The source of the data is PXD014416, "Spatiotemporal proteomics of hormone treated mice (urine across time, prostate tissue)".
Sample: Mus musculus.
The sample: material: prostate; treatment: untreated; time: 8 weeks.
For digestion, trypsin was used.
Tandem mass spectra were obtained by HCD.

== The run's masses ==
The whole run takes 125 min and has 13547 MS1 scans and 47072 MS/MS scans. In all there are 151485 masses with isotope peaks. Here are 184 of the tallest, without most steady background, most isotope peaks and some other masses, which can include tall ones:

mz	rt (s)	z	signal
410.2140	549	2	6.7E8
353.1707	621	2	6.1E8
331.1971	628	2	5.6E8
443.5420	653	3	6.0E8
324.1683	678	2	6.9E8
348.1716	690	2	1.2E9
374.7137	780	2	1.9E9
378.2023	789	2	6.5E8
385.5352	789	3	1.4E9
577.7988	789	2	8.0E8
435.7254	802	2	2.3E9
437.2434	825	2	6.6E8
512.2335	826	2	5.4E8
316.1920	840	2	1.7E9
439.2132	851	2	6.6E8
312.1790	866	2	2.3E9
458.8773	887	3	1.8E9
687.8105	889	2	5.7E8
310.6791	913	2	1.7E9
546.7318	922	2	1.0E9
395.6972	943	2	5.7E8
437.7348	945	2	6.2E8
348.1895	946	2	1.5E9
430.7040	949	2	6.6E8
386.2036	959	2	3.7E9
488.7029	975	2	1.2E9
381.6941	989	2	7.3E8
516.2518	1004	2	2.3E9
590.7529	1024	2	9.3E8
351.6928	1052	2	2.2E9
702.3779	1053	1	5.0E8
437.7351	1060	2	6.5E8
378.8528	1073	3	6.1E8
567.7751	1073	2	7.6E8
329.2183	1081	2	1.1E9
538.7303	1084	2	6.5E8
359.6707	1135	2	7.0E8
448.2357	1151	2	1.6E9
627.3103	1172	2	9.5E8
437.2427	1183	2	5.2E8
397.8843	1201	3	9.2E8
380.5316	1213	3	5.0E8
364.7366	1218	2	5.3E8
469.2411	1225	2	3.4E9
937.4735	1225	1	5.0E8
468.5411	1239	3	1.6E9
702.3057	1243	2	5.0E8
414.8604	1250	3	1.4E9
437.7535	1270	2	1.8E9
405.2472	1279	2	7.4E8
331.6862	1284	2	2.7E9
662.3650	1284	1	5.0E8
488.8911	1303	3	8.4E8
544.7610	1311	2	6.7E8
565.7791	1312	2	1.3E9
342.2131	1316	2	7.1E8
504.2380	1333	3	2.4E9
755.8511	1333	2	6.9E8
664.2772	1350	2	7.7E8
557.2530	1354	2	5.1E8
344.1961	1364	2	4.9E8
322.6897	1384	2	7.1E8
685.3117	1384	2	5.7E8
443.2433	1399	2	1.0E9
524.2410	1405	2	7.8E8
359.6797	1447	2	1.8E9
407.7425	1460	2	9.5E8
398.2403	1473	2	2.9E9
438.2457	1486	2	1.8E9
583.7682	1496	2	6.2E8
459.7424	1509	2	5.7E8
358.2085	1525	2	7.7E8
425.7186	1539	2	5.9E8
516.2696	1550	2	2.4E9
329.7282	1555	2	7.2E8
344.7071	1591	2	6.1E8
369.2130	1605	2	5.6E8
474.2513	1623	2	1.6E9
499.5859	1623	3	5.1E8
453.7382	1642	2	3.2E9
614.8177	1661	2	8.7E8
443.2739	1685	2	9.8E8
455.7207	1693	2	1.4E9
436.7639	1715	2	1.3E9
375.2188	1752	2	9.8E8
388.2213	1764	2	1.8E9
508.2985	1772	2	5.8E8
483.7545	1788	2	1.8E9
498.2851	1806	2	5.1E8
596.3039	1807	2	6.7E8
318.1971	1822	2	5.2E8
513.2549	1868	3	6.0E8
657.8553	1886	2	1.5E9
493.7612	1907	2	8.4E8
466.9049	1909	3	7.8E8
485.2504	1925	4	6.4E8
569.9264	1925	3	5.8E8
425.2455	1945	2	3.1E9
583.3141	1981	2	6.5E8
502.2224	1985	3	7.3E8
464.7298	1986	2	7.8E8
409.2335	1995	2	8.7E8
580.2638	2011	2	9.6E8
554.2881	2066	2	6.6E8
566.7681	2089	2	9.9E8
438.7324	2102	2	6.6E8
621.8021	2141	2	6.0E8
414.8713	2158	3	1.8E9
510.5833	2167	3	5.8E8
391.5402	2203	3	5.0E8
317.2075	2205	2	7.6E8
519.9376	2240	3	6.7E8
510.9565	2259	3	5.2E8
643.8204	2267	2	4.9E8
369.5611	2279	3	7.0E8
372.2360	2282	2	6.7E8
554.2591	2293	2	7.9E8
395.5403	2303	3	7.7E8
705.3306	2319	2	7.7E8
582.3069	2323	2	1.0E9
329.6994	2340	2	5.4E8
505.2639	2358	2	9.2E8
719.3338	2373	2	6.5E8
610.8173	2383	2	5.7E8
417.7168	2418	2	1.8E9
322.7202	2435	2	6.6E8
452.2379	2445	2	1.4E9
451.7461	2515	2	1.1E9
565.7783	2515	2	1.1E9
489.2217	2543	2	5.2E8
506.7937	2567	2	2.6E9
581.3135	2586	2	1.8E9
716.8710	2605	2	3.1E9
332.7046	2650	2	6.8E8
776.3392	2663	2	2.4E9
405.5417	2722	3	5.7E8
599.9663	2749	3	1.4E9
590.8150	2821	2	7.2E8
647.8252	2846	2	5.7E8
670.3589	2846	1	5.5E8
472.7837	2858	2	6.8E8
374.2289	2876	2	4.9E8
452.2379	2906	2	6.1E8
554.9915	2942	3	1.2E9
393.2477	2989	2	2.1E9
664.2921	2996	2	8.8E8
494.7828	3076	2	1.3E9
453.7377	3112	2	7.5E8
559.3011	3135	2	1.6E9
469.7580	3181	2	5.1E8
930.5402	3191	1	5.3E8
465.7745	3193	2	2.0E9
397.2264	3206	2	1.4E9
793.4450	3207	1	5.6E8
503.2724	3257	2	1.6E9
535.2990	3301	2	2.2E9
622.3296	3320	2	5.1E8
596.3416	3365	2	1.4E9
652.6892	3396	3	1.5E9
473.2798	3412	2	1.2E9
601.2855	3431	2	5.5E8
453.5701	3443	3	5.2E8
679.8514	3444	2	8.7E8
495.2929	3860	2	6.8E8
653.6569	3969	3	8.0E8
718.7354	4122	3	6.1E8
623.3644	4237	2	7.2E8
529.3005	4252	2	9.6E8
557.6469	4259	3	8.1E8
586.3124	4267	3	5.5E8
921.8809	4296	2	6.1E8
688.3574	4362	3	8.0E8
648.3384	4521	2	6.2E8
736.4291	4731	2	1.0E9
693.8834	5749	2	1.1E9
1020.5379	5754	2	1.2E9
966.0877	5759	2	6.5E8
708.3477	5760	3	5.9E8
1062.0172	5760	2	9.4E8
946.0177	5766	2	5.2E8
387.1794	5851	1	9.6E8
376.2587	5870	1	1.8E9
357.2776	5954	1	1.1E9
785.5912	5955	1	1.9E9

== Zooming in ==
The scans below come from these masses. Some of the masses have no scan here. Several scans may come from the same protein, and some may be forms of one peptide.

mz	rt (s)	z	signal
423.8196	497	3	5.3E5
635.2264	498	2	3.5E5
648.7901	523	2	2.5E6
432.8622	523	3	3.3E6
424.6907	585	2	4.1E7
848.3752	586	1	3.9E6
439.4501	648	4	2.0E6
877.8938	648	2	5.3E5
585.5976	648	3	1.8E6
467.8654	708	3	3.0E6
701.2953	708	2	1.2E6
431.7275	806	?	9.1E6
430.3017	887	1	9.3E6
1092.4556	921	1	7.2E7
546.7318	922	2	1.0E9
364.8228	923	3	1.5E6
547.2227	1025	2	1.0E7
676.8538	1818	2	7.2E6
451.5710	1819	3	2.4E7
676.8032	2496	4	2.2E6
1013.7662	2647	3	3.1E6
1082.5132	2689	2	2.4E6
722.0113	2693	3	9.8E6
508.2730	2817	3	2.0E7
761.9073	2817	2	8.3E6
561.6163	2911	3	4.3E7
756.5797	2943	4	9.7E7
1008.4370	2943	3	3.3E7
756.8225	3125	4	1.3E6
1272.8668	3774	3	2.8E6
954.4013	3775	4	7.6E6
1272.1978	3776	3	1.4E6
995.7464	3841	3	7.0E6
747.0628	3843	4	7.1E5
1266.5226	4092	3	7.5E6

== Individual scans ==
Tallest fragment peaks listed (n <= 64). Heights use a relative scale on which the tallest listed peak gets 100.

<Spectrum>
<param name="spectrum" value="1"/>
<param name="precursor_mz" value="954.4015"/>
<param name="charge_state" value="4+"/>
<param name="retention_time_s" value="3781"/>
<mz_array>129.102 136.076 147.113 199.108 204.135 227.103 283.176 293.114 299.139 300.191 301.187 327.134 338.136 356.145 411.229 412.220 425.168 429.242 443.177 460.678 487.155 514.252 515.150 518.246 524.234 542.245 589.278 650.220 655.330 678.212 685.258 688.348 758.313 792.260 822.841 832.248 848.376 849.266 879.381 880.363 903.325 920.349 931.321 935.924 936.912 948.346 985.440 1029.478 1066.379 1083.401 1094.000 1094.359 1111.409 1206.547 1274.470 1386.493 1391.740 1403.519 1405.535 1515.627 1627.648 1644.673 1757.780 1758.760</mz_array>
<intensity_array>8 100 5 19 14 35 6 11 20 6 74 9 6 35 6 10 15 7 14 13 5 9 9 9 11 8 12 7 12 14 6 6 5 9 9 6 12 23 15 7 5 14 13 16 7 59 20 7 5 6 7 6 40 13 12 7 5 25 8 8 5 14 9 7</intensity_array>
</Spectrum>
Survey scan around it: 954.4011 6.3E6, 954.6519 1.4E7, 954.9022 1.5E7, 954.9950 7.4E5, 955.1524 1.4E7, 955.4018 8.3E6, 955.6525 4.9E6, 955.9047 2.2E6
Peak assignments:
136.076,Imm-Y
301.187,y3+
948.346,b8+
1111.409,b9+
227.103,int EP
356.145,int EPE
1403.519,b11+
299.139,int YY-CO
985.440,y8+
199.108,int EP-CO
935.924,y15++
879.381,y14++
1644.673,y13+
920.349,a8+
678.212,b5+
204.135,y2+
443.177,int PEES
931.321,b8-NH3+
1206.547,y20++
589.278,y5+
1274.470,b10+
848.376,y7+
655.330,int PEESVL
293.114,int YE
412.220,y4-NH3+
327.134,int YY
515.150,b4+
792.260,b6+
822.841,y13++
129.102,y1-H2O+
542.245,int PEESV
1515.627,y12+
1386.493,b11-NH3+
650.220,a5+
429.242,y4+
300.191,int SVL
338.136,int EPE-H2O
283.176,y3-H2O+
832.248,b7-NH3+
688.348,y6+
1627.648,y13-NH3+
147.113,y1+
758.313,y12++
487.155,a4+
Suggested sequence: C(+57.02)GC(+57.02)HYNGVYYEPEESVLIENC(+57.02)QQHC(+57.02)VC(+57.02)QPGK - 99%

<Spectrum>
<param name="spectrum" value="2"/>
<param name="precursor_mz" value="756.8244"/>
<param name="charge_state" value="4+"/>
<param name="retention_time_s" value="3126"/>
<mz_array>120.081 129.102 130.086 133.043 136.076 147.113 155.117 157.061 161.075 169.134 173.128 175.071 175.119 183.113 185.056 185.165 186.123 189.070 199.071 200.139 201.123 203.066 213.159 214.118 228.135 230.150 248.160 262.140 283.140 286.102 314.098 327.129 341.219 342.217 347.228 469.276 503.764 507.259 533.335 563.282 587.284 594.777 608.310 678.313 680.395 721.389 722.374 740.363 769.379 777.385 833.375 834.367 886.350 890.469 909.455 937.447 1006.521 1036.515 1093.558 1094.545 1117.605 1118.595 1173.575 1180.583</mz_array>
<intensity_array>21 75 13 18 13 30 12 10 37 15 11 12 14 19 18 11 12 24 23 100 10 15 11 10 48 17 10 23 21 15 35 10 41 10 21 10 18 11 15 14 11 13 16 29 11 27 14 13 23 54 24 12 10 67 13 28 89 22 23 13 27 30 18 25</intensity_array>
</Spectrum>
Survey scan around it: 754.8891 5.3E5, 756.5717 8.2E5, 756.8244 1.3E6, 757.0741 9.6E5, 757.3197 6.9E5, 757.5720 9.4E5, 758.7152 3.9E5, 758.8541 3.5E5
Peak assignments:
129.102,y1-H2O+
161.075,a2+
147.113,y1+
1118.595,y11+
721.389,y6+
189.070,b2+
347.228,y3+
133.043,Imm-C(cam)
230.150,y2-H2O+
608.310,y5+
130.086,y1-NH3+
507.259,y4+
248.160,y2+
Suggested sequence: GMMC(+57.02)QDHSC(+57.02)KPGQ(+0.98)VC(+57.02)EPSGGVLTC(+57.02)VTK - 35%; else GMMC(+57.02)Q(+0.98)DHSC(+57.02)KPGQVC(+57.02)EPSGGVLTC(+57.02)VTK - 35%; else GMMC(+57.02)QDHSC(+57.02)KPGQVC(+57.02)EPSGGVLTC(+57.02)VTK at M+1 - 10%

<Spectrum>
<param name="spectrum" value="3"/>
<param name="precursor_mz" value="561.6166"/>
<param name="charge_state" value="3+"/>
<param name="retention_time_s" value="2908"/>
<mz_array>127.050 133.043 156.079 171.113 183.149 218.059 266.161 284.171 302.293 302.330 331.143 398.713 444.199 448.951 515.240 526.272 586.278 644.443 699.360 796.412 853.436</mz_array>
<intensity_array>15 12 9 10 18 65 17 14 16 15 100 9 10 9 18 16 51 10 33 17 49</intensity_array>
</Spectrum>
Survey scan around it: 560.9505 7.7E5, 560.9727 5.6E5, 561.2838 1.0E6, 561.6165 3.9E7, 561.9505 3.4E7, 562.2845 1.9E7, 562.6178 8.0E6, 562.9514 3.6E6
Peak assignments:
331.143,b3+
218.059,b2+
586.278,y5+
853.436,y8+
699.360,y6+
515.240,y4+
266.161,y2-H2O+
796.412,y7+
526.272,y10++
284.171,y2+
133.043,a1+
171.113,int GL
444.199,y3+
398.713,y7++
Suggested sequence: C(+57.02)GLITSPTGPLAAC(+57.02)HK - 50%; else C(+57.02)GLLTSPTGPLAAC(+57.02)HK - 50%

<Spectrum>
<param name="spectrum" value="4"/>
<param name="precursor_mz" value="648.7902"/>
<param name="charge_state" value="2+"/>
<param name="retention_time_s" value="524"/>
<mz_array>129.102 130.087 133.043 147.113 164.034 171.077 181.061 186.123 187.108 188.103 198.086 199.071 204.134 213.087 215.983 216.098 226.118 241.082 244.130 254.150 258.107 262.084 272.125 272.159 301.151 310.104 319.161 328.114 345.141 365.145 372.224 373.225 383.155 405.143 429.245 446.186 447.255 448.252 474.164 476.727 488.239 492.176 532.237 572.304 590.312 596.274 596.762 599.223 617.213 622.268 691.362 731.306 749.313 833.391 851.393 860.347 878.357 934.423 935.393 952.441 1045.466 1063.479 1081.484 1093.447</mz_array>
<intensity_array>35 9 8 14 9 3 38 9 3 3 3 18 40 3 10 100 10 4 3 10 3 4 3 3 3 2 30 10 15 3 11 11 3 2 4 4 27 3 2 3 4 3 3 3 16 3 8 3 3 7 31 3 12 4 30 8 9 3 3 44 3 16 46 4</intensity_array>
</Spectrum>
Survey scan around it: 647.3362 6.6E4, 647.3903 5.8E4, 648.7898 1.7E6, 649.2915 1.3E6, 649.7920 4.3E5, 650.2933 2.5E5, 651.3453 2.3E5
Peak assignments:
216.098,b2+
1081.484,y9+
952.441,y8+
204.134,y2+
129.102,y1-H2O+
691.362,y6+
851.393,y7+
319.161,y3+
447.255,y4+
199.071,b2-NH3+
590.312,y5+
1063.479,y9-H2O+
345.141,b3+
147.113,y1+
328.114,b3-NH3+
254.150,int E(+14.02)K-H2O
186.123,y2-H2O+
130.087,y1-NH3+
133.043,Imm-C(cam)
596.762,y10-NH3++
1093.447,b9+
446.186,b4+
429.245,y4-H2O+
262.084,int TC(+57.02)
488.239,int TE(+14.02)KD
476.727,y8++
934.423,y8-H2O+
198.086,b2-H2O+
492.176,int ETC(+57.02)T
572.304,y5-H2O+
188.103,a2+
258.107,int QE
244.130,int KD
187.108,y2-NH3+
532.237,y9-H2O++
301.151,y3-H2O+
596.274,y10-H2O++
272.159,int E(+14.02)K
405.143,int C(+57.02)TE(+14.02)
Suggested sequence: SQETC(+57.02)TE(+14.02)KDGK - 90%

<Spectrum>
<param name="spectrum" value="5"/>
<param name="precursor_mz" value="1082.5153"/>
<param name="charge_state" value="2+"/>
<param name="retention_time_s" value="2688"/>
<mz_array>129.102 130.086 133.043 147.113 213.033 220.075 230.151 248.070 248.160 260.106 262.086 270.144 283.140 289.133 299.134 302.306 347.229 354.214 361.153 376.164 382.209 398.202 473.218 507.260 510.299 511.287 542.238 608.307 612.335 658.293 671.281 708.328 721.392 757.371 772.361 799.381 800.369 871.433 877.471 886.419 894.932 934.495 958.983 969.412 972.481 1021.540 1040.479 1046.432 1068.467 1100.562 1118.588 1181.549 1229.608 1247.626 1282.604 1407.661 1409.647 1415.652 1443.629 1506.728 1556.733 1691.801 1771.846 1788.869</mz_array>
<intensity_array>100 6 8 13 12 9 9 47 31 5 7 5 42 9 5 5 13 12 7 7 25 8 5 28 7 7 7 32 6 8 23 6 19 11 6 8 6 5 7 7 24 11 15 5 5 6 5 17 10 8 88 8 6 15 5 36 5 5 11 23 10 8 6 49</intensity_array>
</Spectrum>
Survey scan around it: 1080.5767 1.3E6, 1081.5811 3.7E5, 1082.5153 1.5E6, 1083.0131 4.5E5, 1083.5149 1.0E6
Peak assignments:
129.102,y1-H2O+
1118.588,y11+
1788.869,y17+
248.070,b2+
283.140,int PGQ
1407.661,y13+
608.307,y5+
248.160,y2+
507.260,y4+
382.209,int PGQV
894.932,y17++
1506.728,y14+
671.281,int PGQVC(+57.02)E
721.392,y6+
1046.432,b9+
1247.626,y12+
958.983,y18++
347.229,y3+
147.113,y1+
1443.629,b14+
934.495,y9+
757.371,b7+
1556.733,b15+
220.075,a2+
230.151,y2-H2O+
289.133,int C(+57.02)K
133.043,Imm-C(cam)
398.202,int PSGGV
1691.801,y16+
1100.562,y11-H2O+
658.293,b6+
376.164,b3+
262.086,int TC(+57.02)
361.153,int TC(+57.02)V
877.471,y8+
886.419,y17-NH3++
542.238,int PGQVC(+57.02)
511.287,int PSGGVL
1771.846,y17-NH3+
130.086,y1-NH3+
1229.608,y12-H2O+
1021.540,y10+
473.218,b4+
260.106,int VC(+57.02)
299.134,int PSGG
Suggested sequence: SC(+57.02)KPGQVC(+57.02)EPSGGVLTC(+57.02)VTK - 99%

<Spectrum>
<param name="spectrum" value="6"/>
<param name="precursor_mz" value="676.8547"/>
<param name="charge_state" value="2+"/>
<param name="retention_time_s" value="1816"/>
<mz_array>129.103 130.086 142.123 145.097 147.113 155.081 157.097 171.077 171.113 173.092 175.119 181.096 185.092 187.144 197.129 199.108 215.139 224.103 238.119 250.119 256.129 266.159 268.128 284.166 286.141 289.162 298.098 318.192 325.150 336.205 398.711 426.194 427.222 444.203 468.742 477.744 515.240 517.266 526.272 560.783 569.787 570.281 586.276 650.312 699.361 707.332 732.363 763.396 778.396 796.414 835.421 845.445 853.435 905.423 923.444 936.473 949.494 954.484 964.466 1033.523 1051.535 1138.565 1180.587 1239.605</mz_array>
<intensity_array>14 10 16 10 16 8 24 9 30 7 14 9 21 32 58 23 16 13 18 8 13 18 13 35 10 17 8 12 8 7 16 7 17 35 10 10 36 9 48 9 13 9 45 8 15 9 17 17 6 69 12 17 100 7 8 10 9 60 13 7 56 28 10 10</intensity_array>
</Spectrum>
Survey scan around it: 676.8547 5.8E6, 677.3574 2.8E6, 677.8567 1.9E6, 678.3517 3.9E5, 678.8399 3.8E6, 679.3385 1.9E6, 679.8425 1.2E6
Peak assignments:
853.435,y8+
796.414,y7+
954.484,y9+
197.129,b2-H2O+
1051.535,y10+
526.272,y10++
586.276,y5+
515.240,y4+
444.203,y3+
187.144,a2+
171.113,int PT-CO
1138.565,y11+
157.097,int SP-CO
199.108,int PT
185.092,int SP
266.159,y2-H2O+
238.119,int PTG-H2O
427.222,y8++
398.711,y7++
147.113,y1+
215.139,b2+
699.361,y6+
129.103,y1-H2O+
569.787,y11++
268.128,int TSP-H2O
256.129,int PTG
286.141,int TSP
468.742,y9-H2O++
477.744,y9++
130.086,y1-NH3+
936.473,y9-H2O+
1239.605,y12+
181.096,int PT-H2O
560.783,y11-H2O++
517.266,y10-H2O++
650.312,int PLAAC(+57.02)H
298.098,int C(+57.02)H
155.081,int GP
1033.523,y10-H2O+
426.194,y3-H2O+
Suggested sequence: ITSPTGPLAAC(+57.02)HK - 50%; else LTSPTGPLAAC(+57.02)HK - 50%

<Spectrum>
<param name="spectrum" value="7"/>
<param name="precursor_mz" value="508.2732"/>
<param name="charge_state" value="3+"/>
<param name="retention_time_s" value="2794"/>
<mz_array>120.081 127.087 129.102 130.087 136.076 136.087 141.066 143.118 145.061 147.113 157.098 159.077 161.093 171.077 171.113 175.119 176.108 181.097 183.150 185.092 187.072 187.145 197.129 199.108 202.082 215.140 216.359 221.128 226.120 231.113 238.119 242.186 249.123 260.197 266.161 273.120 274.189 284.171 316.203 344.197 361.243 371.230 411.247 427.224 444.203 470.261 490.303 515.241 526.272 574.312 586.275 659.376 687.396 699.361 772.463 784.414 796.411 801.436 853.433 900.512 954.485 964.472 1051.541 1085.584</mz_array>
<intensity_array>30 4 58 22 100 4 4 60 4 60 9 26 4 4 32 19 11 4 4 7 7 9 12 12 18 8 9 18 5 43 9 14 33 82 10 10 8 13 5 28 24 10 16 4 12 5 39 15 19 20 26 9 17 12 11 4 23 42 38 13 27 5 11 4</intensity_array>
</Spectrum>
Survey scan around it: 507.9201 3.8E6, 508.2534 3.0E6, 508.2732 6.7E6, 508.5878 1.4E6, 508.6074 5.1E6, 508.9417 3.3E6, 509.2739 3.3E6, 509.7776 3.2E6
Peak assignments:
147.113,y1+
143.118,a2+
129.102,y1-H2O+
853.433,y8+
171.113,b2+
954.485,y9+
586.275,y5+
796.411,y7+
130.087,y1-NH3+
526.272,y10++
515.241,y4+
284.171,y2+
699.361,y6+
444.203,y3+
1051.541,y10+
266.161,y2-H2O+
427.224,y8++
Suggested sequence: GLITSPTGPLAAC(+57.02)HK - 50%; else GLLTSPTGPLAAC(+57.02)HK - 50%

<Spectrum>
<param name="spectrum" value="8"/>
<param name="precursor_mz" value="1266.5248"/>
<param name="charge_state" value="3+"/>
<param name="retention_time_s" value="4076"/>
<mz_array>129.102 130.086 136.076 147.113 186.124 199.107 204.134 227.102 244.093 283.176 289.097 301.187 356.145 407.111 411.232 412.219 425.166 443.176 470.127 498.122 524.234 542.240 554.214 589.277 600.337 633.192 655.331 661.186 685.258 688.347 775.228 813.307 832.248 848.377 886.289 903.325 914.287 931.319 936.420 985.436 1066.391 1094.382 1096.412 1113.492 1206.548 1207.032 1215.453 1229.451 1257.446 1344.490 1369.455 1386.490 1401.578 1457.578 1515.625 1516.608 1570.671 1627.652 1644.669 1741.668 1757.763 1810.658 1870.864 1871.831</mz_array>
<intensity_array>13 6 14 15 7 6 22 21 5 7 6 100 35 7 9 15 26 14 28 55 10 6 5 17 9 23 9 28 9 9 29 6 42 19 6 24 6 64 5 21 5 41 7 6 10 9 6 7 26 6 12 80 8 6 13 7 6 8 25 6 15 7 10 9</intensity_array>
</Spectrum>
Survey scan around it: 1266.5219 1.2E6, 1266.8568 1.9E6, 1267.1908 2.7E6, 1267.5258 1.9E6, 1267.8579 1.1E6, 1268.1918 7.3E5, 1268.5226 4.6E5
Compared with scan 1, the neutral mass is about 17.02 Da lighter. Recurring here: scan 1's y3+, y5+, y6+, y7+, y8+, y12+, y13+ and y20++. Shifted by that mass: that scan's b4+ to 498.122, b5+ to 661.186, b6+ to 775.228, b8+ to 931.319, b9+ to 1094.382.
Peak assignments:
301.187,y3+
1386.490,b11+
931.319,b8+
498.122,b4+
832.248,b7+
1094.382,b9+
356.145,int EPE
775.228,b6+
661.186,b5+
470.127,a4+
1257.446,b10+
1644.669,y13+
903.325,a8+
633.192,a5+
204.134,y2+
985.436,y8+
227.102,int EP
848.377,y7+
589.277,y5+
1757.763,y14+
412.219,y4-NH3+
147.113,y1+
136.076,Imm-Y
443.176,int PEES
1515.625,y12+
129.102,y1-H2O+
1369.455,b11-NH3+
1206.548,y20++
411.232,y4-H2O+
688.347,y6+
655.331,int PEESVL
1627.652,y13-NH3+
1401.578,y11+
186.124,y2-H2O+
1810.658,b15-H2O+
283.176,y3-H2O+
1229.451,a10+
199.107,int EP-CO
914.287,b8-NH3+
289.097,int C(+57.02)Q
130.086,y1-NH3+
1113.492,y9+
554.214,int C(+57.02)QQH
1066.391,a9+
244.093,int EN
Suggested sequence: C(+39.99)GC(+57.02)HYNGVYYEPEESVLIENC(+57.02)QQHC(+57.02)VC(+57.02)QPGK - 70%

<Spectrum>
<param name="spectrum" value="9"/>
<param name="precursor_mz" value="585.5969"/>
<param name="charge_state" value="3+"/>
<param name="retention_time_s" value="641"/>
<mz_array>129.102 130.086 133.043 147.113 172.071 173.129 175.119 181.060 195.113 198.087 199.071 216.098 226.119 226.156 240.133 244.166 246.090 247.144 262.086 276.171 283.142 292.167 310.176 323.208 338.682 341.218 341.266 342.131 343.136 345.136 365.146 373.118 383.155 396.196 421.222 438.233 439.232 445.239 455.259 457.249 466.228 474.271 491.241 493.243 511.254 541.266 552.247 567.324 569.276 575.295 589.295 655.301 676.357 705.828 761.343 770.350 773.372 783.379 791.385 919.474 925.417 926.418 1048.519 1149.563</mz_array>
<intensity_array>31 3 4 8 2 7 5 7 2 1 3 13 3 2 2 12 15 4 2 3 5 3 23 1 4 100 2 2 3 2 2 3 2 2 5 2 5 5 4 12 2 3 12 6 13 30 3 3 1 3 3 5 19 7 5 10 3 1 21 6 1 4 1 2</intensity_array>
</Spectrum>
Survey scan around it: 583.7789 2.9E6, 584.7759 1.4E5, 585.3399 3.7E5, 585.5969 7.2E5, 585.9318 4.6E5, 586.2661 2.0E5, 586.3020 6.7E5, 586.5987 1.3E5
Compared with scan 4, the neutral mass is about 458.20 Da heavier. Shared peaks include scan 4's b2+ and b3+. Moved by the same mass, divided by the ion's charge: that scan's y5+ to 1048.519 (y9+ here), y6+ to 1149.563 (y10+ here), y8++ to 705.828 (y12++ here).
Peak assignments:
310.176,y5++
791.385,y7+
676.357,y6+
216.098,b2+
491.241,y4+
770.350,y13++
705.828,y12++
919.474,y8+
761.343,y13-H2O++
655.301,y11++
175.119,y1+
338.682,y6++
133.043,Imm-C(cam)
199.071,b2-NH3+
773.372,y7-H2O+
575.295,y10++
396.196,y7++
1149.563,y10+
345.136,b3+
198.087,b2-H2O+
1048.519,y9+
Suggested sequence: SQETC(+57.02)TEKDGKGVC(+57.02)R - 99%

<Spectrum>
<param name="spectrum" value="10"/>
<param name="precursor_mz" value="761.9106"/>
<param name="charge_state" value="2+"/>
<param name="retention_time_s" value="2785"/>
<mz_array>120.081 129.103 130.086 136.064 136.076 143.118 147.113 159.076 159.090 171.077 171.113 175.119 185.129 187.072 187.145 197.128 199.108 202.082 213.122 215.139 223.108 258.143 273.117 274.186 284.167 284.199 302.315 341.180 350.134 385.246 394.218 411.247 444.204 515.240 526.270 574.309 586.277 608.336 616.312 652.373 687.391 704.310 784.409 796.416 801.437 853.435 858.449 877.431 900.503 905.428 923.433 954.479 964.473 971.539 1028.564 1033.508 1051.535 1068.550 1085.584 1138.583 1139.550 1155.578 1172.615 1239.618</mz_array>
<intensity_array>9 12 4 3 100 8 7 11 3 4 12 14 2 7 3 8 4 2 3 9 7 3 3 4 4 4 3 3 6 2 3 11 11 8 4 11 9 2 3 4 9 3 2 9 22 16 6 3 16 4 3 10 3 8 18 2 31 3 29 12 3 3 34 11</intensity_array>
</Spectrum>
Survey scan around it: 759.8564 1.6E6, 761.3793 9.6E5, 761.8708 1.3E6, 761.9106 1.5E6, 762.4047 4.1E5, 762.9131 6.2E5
Peak assignments:
1051.535,y10+
853.435,y8+
129.103,y1-H2O+
1138.583,y11+
171.113,b2+
444.204,y3+
954.479,y9+
796.416,y7+
586.277,y5+
143.118,a2+
515.240,y4+
147.113,y1+
284.167,y2+
652.373,b7-H2O+
284.199,b3+
526.270,y10++
130.086,y1-NH3+
1033.508,y10-H2O+
385.246,b4+
Suggested sequence: GLITSPTGPLAAC(+57.02)HK - 45%; else GLLTSPTGPLAAC(+57.02)HK - 45%

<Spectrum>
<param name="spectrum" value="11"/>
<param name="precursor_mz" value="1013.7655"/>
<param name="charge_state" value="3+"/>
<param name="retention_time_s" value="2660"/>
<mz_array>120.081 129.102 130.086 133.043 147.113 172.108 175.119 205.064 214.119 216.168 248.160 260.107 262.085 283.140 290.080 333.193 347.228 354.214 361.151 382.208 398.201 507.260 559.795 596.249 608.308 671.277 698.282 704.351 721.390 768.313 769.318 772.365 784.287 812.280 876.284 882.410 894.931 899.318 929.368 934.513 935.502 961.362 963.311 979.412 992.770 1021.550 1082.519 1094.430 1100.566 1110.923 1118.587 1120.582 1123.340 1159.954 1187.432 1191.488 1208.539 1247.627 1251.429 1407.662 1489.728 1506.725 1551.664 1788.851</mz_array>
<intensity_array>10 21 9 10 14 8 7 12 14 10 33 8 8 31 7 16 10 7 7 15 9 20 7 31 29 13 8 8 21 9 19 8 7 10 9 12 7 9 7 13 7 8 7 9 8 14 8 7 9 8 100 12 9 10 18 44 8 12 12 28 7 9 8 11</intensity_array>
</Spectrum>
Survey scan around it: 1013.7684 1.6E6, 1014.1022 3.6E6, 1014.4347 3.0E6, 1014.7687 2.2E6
Against scan 5, this peptide measures about 875.26 Da heavier. Recurring here: scan 5's y6+, y9+, y11+, y12+, y13+, y14+, y17+ and y17++. Shifted by that mass: scan 5's b2+ to 1123.340 (b9+ here), b3+ to 1251.429 (b10+ here).
Peak assignments:
1118.587,y11+
248.160,y2+
283.140,int PGQ
608.308,y5+
1407.662,y13+
129.102,y1-H2O+
721.390,y6+
507.260,y4+
1187.432,b10-CH4SO+
382.208,int PGQV
147.113,y1+
214.119,int GGV
671.277,int PGQVC(+57.02)E
934.513,y9+
205.064,b2+
1247.627,y12+
1251.429,b10+
1788.851,y17+
1159.954,b21++
347.228,y3+
812.280,b7-CH4SO+
133.043,Imm-C(cam)
899.318,b8-CH4SO+
1506.725,y14+
1123.340,b9+
398.201,int PSGGV
1100.566,y11-H2O+
876.284,b7+
130.086,y1-NH3+
961.362,b16++
1208.539,y22++
260.107,int VC(+57.02)
262.085,int TC(+57.02)
1082.519,y20++
894.931,y17++
559.795,y11++
963.311,b8+
290.080,int C(+57.02)E
361.151,int TC(+57.02)V
Suggested sequence: GM(+15.99)MC(+57.02)QDHSC(+57.02)KPGQVC(+57.02)EPSGGVLTC(+57.02)VTK - 90%; else GMM(+15.99)C(+57.02)QDHSC(+57.02)KPGQVC(+57.02)EPSGGVLTC(+57.02)VTK - 5%

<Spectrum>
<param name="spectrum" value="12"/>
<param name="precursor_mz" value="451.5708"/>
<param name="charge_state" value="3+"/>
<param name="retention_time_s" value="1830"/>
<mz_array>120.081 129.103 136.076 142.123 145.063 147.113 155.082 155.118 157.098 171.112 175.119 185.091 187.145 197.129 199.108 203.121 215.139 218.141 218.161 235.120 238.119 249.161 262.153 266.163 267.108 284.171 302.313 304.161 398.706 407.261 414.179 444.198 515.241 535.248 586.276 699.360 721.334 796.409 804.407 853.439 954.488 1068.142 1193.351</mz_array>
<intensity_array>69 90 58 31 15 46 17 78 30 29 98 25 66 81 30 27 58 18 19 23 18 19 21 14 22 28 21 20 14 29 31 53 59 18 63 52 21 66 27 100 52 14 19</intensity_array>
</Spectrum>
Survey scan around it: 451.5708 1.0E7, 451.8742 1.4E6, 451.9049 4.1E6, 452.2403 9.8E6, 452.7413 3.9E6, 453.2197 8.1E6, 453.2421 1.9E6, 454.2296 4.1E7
Peak assignments:
853.439,y8+
129.103,y1-H2O+
197.129,b2-H2O+
796.409,y7+
187.145,a2+
586.276,y5+
515.241,y4+
215.139,b2+
444.198,y3+
699.360,y6+
954.488,y9+
147.113,y1+
199.108,int PT
157.098,int SP-CO
171.112,int PT-CO
284.171,y2+
185.091,int SP
155.082,int GP
398.706,y7++
266.163,y2-H2O+
Suggested sequence: ITSPTGPLAAC(+57.02)HK - 50%; else LTSPTGPLAAC(+57.02)HK - 50%

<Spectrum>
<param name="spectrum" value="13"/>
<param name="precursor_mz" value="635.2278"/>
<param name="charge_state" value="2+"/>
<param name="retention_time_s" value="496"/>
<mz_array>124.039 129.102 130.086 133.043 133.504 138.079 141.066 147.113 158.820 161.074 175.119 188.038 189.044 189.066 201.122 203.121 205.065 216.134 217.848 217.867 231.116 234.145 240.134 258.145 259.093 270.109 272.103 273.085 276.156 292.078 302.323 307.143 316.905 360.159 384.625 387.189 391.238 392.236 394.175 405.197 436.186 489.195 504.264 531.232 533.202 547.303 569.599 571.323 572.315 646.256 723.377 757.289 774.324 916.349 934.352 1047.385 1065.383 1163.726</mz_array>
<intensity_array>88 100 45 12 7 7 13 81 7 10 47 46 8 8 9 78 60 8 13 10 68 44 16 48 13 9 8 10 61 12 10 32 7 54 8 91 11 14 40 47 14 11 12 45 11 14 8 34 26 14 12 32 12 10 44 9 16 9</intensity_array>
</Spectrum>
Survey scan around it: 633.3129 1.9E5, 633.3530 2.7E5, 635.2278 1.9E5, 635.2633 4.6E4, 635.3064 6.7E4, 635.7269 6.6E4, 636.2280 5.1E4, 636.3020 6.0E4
Peak assignments:
129.102,y1-H2O+
147.113,y1+
205.065,b2+
130.086,y1-NH3+
531.232,y4+
934.352,y7+
394.175,y3+
307.143,y2+
757.289,y6-NH3+
1065.383,y8+
646.256,y5+
141.066,b2-CH4SO+
133.043,Imm-C(cam)
774.324,y6+
533.202,y8++
916.349,y7-H2O+
1047.385,y8-H2O+
Suggested sequence: GM(+15.99)MC(+57.02)QDHSC(+57.02)K - 99%

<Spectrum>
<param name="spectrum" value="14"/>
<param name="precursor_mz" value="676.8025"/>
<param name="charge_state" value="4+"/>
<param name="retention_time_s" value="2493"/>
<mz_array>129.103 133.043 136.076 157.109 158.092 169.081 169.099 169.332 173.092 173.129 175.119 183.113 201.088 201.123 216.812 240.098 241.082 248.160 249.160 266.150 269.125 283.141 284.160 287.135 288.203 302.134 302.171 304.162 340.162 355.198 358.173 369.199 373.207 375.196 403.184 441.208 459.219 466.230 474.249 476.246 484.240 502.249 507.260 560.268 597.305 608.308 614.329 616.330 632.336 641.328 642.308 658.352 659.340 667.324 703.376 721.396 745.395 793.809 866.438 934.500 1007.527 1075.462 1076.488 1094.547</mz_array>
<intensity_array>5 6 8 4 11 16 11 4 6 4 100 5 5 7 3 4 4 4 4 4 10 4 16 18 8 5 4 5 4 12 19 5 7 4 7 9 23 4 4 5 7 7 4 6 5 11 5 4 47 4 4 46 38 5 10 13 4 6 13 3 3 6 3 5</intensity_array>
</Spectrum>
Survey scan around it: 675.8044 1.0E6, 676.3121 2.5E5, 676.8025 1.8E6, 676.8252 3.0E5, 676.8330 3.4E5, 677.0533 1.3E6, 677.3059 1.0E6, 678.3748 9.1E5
Compared with scan 5, this peptide measures about 540.16 Da heavier. Recurring here: that scan's y2+, y4+, y5+, y6+ and y9+.
Peak assignments:
721.396,y6+
608.308,y5+
703.376,y6-H2O+
133.043,a1+
793.809,b13++
129.103,y1-H2O+
507.260,y4+
248.160,y2+
934.500,y9+
Suggested sequence: C(+57.02)QDHSC(+57.02)KPGQVC(+57.02)EPSGGVLTC(+57.02)VTK - 90%

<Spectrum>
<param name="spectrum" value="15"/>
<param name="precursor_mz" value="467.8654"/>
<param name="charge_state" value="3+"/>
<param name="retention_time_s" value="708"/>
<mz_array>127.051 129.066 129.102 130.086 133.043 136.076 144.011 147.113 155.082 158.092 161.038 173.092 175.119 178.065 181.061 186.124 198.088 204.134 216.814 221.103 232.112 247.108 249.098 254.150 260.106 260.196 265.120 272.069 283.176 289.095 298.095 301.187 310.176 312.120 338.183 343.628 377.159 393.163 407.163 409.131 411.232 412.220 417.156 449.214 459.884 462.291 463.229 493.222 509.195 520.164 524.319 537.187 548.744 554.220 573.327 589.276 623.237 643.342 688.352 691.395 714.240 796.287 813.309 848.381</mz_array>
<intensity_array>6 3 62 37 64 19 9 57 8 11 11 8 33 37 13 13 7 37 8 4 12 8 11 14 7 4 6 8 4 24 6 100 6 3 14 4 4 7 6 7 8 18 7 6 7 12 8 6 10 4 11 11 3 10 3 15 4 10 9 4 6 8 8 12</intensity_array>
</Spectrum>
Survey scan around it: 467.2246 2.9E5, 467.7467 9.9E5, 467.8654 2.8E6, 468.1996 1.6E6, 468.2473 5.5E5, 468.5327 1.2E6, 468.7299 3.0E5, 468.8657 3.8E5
Compared with scan 1, the neutral mass is about 2413.00 Da lighter. Shared peaks include scan 1's y1+, y2+, y3+, y5+, y6+ and y7+.
Peak assignments:
301.187,y3+
133.043,a1+
129.102,y1-H2O+
147.113,y1+
130.086,y1-NH3+
204.134,y2+
289.095,b2+
412.220,y4-NH3+
589.276,y5+
186.124,y2-H2O+
848.381,y7+
232.112,int C(+57.02)V-CO
537.187,b4-NH3+
554.220,b4+
688.352,y6+
411.232,y4-H2O+
813.309,b6+
272.069,b2-NH3+
796.287,b6-NH3+
155.082,int PG
417.156,b3+
260.106,int C(+57.02)V
493.222,y8++
298.095,int HC(+57.02)
714.240,b5+
407.163,b6++
283.176,y3-H2O+
548.744,y9-NH3++
Suggested sequence: C(+57.02)QQHC(+57.02)VC(+57.02)QPGK - 99%

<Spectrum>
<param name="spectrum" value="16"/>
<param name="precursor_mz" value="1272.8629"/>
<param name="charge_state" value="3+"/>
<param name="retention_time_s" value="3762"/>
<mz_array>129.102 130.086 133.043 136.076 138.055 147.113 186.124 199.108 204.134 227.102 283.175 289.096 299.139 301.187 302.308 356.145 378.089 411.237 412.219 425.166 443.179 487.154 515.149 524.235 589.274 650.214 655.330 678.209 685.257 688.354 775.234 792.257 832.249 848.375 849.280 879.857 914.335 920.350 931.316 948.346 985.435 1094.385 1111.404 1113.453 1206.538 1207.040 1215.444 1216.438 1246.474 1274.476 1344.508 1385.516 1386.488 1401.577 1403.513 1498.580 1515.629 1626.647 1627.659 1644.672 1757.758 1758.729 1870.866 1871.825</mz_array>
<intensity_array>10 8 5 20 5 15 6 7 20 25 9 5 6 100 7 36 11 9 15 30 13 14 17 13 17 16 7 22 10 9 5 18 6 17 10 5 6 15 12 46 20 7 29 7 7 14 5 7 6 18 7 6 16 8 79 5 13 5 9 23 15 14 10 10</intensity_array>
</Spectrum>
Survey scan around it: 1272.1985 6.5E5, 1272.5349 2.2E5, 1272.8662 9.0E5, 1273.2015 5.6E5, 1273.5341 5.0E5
Peak assignments:
301.187,y3+
1403.513,b11+
948.346,b8+
356.145,int EPE
1111.404,b9+
227.102,int EP
1644.672,y13+
678.209,b5+
204.134,y2+
985.435,y8+
136.076,Imm-Y
792.257,b6+
1274.476,b10+
589.274,y5+
848.375,y7+
515.149,b4+
650.214,a5+
1386.488,b11-NH3+
1757.758,y14+
147.113,y1+
412.219,y4-NH3+
920.350,a8+
487.154,a4+
1207.040,y20++ M+1
1515.629,y12+
443.179,int PEES
931.316,b8-NH3+
378.089,b3+
849.280,b7+
1870.866,y15+
129.102,y1-H2O+
283.175,y3-H2O+
688.354,y6+
411.237,y4-H2O+
1627.659,y13-NH3+
130.086,y1-NH3+
1401.577,y11+
199.108,int EP-CO
1094.385,b9-NH3+
655.330,int PEESVL
1206.538,y20++
186.124,y2-H2O+
832.249,b7-NH3+
914.335,b15-H2O++
1246.474,a10+
1385.516,b11-H2O+
133.043,a1+
289.096,int C(+57.02)Q
775.234,b6-NH3+
1626.647,y13-H2O+
1498.580,y12-NH3+
Suggested sequence: C(+57.02)GC(+57.02)HYNGVYYEPEESVLIENC(+57.02)QQHC(+57.02)VC(+57.02)QPGK at M+2 - 98%

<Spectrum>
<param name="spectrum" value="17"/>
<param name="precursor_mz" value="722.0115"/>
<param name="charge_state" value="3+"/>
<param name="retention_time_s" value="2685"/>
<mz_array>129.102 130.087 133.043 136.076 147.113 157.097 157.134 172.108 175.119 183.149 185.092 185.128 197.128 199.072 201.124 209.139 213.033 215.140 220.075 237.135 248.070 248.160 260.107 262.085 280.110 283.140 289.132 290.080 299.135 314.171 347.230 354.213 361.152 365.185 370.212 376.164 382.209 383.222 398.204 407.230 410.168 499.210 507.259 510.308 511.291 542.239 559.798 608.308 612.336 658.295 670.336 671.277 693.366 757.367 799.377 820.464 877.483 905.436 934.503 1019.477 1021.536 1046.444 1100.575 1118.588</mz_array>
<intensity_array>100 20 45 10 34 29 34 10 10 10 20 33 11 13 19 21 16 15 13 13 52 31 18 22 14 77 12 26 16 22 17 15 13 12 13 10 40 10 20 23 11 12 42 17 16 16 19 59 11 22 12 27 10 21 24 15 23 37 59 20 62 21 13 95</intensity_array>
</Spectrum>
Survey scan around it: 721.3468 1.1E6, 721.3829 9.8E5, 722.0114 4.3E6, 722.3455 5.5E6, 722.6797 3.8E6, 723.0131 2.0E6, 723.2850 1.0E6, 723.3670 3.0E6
The same neutral mass as scan 5, in a different charge state and at about the same time. Shared peaks include scan 5's y2+, y3+, y4+, y5+, y8+, y9+, y10+ and y11+.
Peak assignments:
129.102,y1-H2O+
1118.588,y11+
283.140,int PGQ
1021.536,y10+
934.503,y9+
608.308,y5+
248.070,b2+
133.043,Imm-C(cam)
507.259,y4+
382.209,int PGQV
147.113,y1+
248.160,y2+
877.483,y8+
658.295,b6+
1046.444,b9+
757.367,b7+
398.204,int PSGGV
130.087,y1-NH3+
559.798,y11++
347.230,y3+
542.239,int PGQVC(+57.02)
299.135,int PSGG
511.291,int PSGGVL
820.464,y7+
1100.575,y11-H2O+
361.152,int TC(+57.02)V
220.075,a2+
376.164,b3+
Suggested sequence: SC(+57.02)KPGQVC(+57.02)EPSGGVLTC(+57.02)VTK - 99%

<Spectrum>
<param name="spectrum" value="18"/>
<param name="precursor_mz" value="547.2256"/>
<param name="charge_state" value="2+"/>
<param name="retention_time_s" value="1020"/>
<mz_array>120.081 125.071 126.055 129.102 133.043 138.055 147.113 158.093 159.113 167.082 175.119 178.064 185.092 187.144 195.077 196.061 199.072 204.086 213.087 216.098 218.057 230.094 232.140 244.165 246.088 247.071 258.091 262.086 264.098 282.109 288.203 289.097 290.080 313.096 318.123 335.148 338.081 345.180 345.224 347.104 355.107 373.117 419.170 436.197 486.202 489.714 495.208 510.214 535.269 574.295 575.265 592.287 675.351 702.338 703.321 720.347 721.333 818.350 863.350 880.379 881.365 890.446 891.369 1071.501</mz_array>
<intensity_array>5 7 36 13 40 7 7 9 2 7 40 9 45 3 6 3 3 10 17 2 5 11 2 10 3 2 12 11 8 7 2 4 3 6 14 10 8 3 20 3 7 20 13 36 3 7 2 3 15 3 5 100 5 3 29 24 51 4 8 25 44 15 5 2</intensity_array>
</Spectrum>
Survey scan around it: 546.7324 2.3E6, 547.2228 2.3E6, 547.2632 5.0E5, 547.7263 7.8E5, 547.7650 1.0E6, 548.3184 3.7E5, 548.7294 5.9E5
Peak assignments:
592.287,y5+
721.333,y6+
185.092,a2+
881.365,y7+
133.043,Imm-C(cam)
175.119,y1+
436.197,y3+
703.321,y6-H2O+
373.117,b3+
213.087,b2+
535.269,y4+
318.123,y2-NH3+
419.170,y3-NH3+
258.091,int PC(+57.02)
262.086,int TC(+57.02)
230.094,int PC(+57.02)-CO
335.148,y2+
158.093,y1-NH3+
863.350,y7-H2O+
355.107,b3-H2O+
489.714,y8++
195.077,b2-H2O+
575.265,y5-NH3+
347.104,int C(+57.02)Q(+0.98)G
290.080,int C(+57.02)Q(+0.98)
Suggested sequence: DPC(+57.02)Q(+0.98)GVTC(+57.02)R - 75%; else DPC(+57.02)QGVTC(+57.02)R at M+1 - 20%

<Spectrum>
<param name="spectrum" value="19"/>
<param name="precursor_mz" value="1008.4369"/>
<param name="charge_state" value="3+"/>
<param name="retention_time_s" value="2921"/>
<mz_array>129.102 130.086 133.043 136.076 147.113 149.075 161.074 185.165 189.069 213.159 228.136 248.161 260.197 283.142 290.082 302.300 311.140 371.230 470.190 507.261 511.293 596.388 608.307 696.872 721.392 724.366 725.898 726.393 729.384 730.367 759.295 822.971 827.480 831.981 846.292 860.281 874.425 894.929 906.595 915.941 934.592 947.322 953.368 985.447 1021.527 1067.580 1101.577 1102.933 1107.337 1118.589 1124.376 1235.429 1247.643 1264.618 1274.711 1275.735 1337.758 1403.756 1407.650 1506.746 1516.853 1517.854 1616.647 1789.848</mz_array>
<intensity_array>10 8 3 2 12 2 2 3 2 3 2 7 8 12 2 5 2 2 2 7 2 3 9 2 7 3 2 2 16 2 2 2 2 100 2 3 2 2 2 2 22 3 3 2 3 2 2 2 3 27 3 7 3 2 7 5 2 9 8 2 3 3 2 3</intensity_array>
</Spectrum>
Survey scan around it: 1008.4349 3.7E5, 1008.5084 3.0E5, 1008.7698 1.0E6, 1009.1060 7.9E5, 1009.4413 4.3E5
Against scan 11, the neutral mass is about 15.99 Da lighter. The peaks in common include scan 11's y4+, y5+, y6+, y11+, y12+, y13+, y14+ and y17++. Moved by the same mass, divided by the ion's charge: scan 11's b7+ to 860.281, b8+ to 947.322, b9+ to 1107.337, b10+ to 1235.429, b16++ to 953.368.
Peak assignments:
1118.589,y11+
283.142,int PGQ
147.113,y1+
129.102,y1-H2O+
608.307,y5+
1407.650,y13+
130.086,y1-NH3+
1235.429,b10+
721.392,y6+
248.161,y2+
507.261,y4+
133.043,Imm-C(cam)
860.281,b7+
1247.643,y12+
947.322,b8+
1021.527,y10+
953.368,b16++
1107.337,b9+
1506.746,y14+
1101.577,y11-NH3+
894.929,y17++
1616.647,b14+
371.230,int GVLT
759.295,b13++
189.069,b2+
161.074,a2+
Suggested sequence: GMMC(+57.02)QDHSC(+57.02)KPGQVC(+57.02)EPSGGVLTC(+57.02)VTK - 99%

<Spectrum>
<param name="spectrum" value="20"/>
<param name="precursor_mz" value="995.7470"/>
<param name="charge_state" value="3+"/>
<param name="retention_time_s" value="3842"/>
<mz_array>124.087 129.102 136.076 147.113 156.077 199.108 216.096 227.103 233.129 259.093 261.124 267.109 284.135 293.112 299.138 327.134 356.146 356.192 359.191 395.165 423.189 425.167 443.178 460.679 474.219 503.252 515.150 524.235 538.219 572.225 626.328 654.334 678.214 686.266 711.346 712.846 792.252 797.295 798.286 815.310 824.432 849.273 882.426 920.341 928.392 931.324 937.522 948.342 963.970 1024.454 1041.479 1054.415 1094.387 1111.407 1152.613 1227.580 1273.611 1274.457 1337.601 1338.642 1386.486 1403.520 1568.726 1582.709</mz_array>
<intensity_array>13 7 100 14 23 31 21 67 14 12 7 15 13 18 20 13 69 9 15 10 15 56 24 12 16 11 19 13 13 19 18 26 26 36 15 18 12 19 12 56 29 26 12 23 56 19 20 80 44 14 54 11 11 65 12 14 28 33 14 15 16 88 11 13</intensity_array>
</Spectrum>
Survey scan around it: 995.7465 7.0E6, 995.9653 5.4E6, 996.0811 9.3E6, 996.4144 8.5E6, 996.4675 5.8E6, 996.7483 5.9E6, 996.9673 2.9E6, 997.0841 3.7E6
Against scan 1, this peptide measures about 829.36 Da lighter. The peaks in common include that scan's b4+, b5+, b6+, b8+, b9+, b10+ and b11+. Shifted by that mass: scan 1's y8+ to 156.077 (y1+ here), y12+ to 686.266 (y5+ here), y13+ to 815.310 (y6+ here).
Peak assignments:
136.076,Imm-Y
1403.520,b11+
948.342,b8+
356.146,int EPE
227.103,int EP
1111.407,b9+
815.310,y6+
928.392,y7+
1041.479,y8+
686.266,y5+
1274.457,b10+
199.108,int EP-CO
849.273,b7+
678.214,b5+
443.178,int PEES
156.077,y1+
299.138,int YY-CO
931.324,b8-NH3+
515.150,b4+
572.225,y4+
797.295,y6-H2O+
293.112,int YE
1386.486,b11-NH3+
267.109,y2-NH3+
1227.580,y10+
1024.454,y8-NH3+
1582.709,y13+
284.135,y2+
327.134,int YY
792.252,b6+
798.286,y6-NH3+
259.093,int EE
1094.387,b9-NH3+
395.165,y3-NH3+
Suggested sequence: C(+57.02)GC(+57.02)HYNGVYYEPEESVLIENC(+57.02)QQH - 99%

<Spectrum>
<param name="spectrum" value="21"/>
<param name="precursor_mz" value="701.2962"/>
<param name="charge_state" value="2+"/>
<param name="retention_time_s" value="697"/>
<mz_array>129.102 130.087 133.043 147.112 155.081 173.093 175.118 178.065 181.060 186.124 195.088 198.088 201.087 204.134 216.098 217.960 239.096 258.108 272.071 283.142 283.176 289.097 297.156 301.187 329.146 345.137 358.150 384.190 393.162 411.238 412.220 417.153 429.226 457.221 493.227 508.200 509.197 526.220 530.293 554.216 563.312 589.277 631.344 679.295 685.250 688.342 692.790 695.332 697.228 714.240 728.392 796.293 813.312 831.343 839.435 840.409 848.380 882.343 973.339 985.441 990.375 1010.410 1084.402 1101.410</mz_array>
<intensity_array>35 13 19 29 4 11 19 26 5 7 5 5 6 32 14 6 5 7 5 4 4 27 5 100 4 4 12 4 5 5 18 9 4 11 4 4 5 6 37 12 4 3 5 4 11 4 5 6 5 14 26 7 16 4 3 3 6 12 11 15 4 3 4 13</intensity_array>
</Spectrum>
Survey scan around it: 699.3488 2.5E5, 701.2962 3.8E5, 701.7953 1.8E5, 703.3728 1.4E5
The same neutral mass as scan 15, in a different charge state and at about the same time. The peaks in common include scan 15's b6+, y1+, y2+, y3+, y5+, y6+, y7+ and y8++.
Peak assignments:
301.187,y3+
129.102,y1-H2O+
204.134,y2+
147.112,y1+
289.097,b2+
133.043,a1+
412.220,y4-NH3+
813.312,b6+
985.441,y8+
714.240,b5+
1101.410,b8+
130.087,y1-NH3+
554.216,b4+
973.339,b7+
417.153,b3+
186.124,y2-H2O+
796.293,b6-NH3+
526.220,a4+
848.380,y7+
411.238,y4-H2O+
692.790,prec-NH3++
272.071,b2-NH3+
697.228,b5-NH3+
688.342,y6+
831.343,y7-NH3+
493.227,y8++
155.081,int PG
283.142,int QPG
283.176,y3-H2O+
589.277,y5+
Suggested sequence: C(+57.02)QQHC(+57.02)VC(+57.02)QPGK - 99%

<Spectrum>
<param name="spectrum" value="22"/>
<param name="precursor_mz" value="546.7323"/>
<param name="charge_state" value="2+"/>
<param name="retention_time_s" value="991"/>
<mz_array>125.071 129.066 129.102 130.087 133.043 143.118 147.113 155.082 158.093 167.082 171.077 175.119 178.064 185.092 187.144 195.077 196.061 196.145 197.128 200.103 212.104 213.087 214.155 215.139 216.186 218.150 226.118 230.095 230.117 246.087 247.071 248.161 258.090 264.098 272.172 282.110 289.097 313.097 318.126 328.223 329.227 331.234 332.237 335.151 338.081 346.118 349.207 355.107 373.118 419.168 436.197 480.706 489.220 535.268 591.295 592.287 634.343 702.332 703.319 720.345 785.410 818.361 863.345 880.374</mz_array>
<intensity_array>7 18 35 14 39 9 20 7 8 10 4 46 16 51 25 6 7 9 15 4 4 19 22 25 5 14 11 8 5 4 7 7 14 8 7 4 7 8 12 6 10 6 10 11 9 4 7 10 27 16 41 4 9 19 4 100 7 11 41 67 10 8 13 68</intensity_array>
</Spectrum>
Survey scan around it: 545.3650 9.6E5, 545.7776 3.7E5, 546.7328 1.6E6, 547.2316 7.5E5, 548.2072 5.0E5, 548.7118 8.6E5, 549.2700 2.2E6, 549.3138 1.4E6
Peak assignments:
592.287,y5+
880.374,y7+
720.345,y6+
185.092,a2+
175.119,y1+
703.319,y6-NH3+
436.197,y3+
133.043,Imm-C(cam)
373.118,b3+
213.087,b2+
535.268,y4+
419.168,y3-NH3+
258.090,int PC(+57.02)
863.345,y7-NH3+
318.126,y2-NH3+
335.151,y2+
702.332,y6-H2O+
355.107,b3-H2O+
489.220,y8++
230.095,int PC(+57.02)-CO
158.093,y1-NH3+
289.097,int C(+57.02)Q
195.077,b2-H2O+
480.706,y8-NH3++
346.118,int C(+57.02)QG
Suggested sequence: DPC(+57.02)QGVTC(+57.02)R - 99%

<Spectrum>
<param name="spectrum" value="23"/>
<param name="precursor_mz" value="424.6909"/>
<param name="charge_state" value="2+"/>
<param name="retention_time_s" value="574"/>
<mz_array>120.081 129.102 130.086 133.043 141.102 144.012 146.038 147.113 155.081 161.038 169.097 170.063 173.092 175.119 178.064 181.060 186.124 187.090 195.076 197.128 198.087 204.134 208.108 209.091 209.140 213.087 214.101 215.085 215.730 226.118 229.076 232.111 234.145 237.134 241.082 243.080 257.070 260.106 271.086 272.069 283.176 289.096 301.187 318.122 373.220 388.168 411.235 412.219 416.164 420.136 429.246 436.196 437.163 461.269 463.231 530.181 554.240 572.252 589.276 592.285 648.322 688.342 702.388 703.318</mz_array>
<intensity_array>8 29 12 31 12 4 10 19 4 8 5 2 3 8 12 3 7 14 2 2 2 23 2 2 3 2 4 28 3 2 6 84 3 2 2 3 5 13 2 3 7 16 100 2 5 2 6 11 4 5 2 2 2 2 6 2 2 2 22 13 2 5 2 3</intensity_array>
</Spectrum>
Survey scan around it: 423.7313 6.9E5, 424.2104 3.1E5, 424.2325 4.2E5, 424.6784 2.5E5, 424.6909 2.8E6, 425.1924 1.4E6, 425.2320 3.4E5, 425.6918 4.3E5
Against scan 15, the neutral mass is about 553.21 Da lighter. Recurring here: that scan's y1+, y2+, y3+, y5+ and y6+. Moved by the same mass: that scan's b6+ to 260.106 (b2+ here).
Peak assignments:
301.187,y3+
232.111,a2+
133.043,a1+
129.102,y1-H2O+
204.134,y2+
589.276,y5+
147.113,y1+
289.096,int C(+57.02)Q
260.106,b2+
130.086,y1-NH3+
412.219,y4-NH3+
283.176,y3-H2O+
186.124,y2-H2O+
411.235,y4-H2O+
688.342,y6+
420.136,b3+
155.081,int PG
572.252,y5-NH3+
226.118,int QP
530.181,b4-H2O+
429.246,y4+
388.168,int VC(+57.02)Q
Suggested sequence: C(+57.02)VC(+57.02)QPGK - 99%

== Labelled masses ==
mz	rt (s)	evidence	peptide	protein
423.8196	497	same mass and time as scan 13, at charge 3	GM(+15.99)MC(+57.02)QDHSC(+57.02)K	Fcgbpl1
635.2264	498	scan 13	GM(+15.99)MC(+57.02)QDHSC(+57.02)K	Fcgbpl1
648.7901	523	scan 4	SQETC(+57.02)TE(+14.02)KDGK	Fcgbpl1
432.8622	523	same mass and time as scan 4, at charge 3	SQETC(+57.02)TE(+14.02)KDGK	Fcgbpl1
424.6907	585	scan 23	C(+57.02)VC(+57.02)QPGK	Fcgbpl1
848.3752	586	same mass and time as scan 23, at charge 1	C(+57.02)VC(+57.02)QPGK	Fcgbpl1
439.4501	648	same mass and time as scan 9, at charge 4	SQETC(+57.02)TEKDGKGVC(+57.02)R	Fcgbpl1
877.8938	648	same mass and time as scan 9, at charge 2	SQETC(+57.02)TEKDGKGVC(+57.02)R	Fcgbpl1
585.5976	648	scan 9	SQETC(+57.02)TEKDGKGVC(+57.02)R	Fcgbpl1
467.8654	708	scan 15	C(+57.02)QQHC(+57.02)VC(+57.02)QPGK	Fcgbpl1
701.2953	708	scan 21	C(+57.02)QQHC(+57.02)VC(+57.02)QPGK	Fcgbpl1
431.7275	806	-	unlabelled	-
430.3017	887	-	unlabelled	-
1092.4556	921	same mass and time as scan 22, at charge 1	DPC(+57.02)QGVTC(+57.02)R	Fcgbpl1
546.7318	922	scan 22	DPC(+57.02)QGVTC(+57.02)R	Fcgbpl1
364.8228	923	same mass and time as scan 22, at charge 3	DPC(+57.02)QGVTC(+57.02)R	Fcgbpl1
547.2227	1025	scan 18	DPC(+57.02)Q(+0.98)GVTC(+57.02)R (uncertain)	Fcgbpl1
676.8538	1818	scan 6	ITSPTGPLAAC(+57.02)HK (I or L uncertain)	Fcgbpl1
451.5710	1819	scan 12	ITSPTGPLAAC(+57.02)HK (I or L uncertain)	Fcgbpl1
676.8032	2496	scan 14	C(+57.02)QDHSC(+57.02)KPGQVC(+57.02)EPSGGVLTC(+57.02)VTK	Fcgbpl1
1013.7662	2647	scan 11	GM(+15.99)MC(+57.02)QDHSC(+57.02)KPGQVC(+57.02)EPSGGVLTC(+57.02)VTK (site uncertain)	Fcgbpl1
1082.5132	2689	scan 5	SC(+57.02)KPGQVC(+57.02)EPSGGVLTC(+57.02)VTK	Fcgbpl1
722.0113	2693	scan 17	SC(+57.02)KPGQVC(+57.02)EPSGGVLTC(+57.02)VTK	Fcgbpl1
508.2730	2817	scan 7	GLITSPTGPLAAC(+57.02)HK (I or L uncertain)	Fcgbpl1
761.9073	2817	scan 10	GLITSPTGPLAAC(+57.02)HK (I or L uncertain)	Fcgbpl1
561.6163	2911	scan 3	C(+57.02)GLITSPTGPLAAC(+57.02)HK (I or L uncertain)	Fcgbpl1
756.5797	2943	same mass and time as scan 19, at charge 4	GMMC(+57.02)QDHSC(+57.02)KPGQVC(+57.02)EPSGGVLTC(+57.02)VTK	Fcgbpl1
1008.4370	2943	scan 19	GMMC(+57.02)QDHSC(+57.02)KPGQVC(+57.02)EPSGGVLTC(+57.02)VTK	Fcgbpl1
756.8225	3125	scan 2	GMMC(+57.02)QDHSC(+57.02)KPGQ(+0.98)VC(+57.02)EPSGGVLTC(+57.02)VTK (modification uncertain)	Fcgbpl1
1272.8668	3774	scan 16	C(+57.02)GC(+57.02)HYNGVYYEPEESVLIENC(+57.02)QQHC(+57.02)VC(+57.02)QPGK at M+2	Fcgbpl1
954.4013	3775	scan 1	C(+57.02)GC(+57.02)HYNGVYYEPEESVLIENC(+57.02)QQHC(+57.02)VC(+57.02)QPGK	Fcgbpl1
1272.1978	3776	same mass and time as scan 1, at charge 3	C(+57.02)GC(+57.02)HYNGVYYEPEESVLIENC(+57.02)QQHC(+57.02)VC(+57.02)QPGK	Fcgbpl1
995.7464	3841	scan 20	C(+57.02)GC(+57.02)HYNGVYYEPEESVLIENC(+57.02)QQH	Fcgbpl1
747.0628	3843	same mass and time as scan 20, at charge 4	C(+57.02)GC(+57.02)HYNGVYYEPEESVLIENC(+57.02)QQH	Fcgbpl1
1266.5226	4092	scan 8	C(+39.99)GC(+57.02)HYNGVYYEPEESVLIENC(+57.02)QQHC(+57.02)VC(+57.02)QPGK (uncertain)	Fcgbpl1, if the peptide is right

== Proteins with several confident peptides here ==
- Scans 1, 2, 3, 4, 5, 6, 7, 9, 10, 11, 12, 13, 14, 15, 16, 17, 18, 19, 20, 21, 22 and 23: 14 peptides of Mucin-2 (Fcgbpl1, E9PVG8). These scans cover residues 1040-1055 and 1164-1245 of its 2581 residues. Scan 8 may belong here too.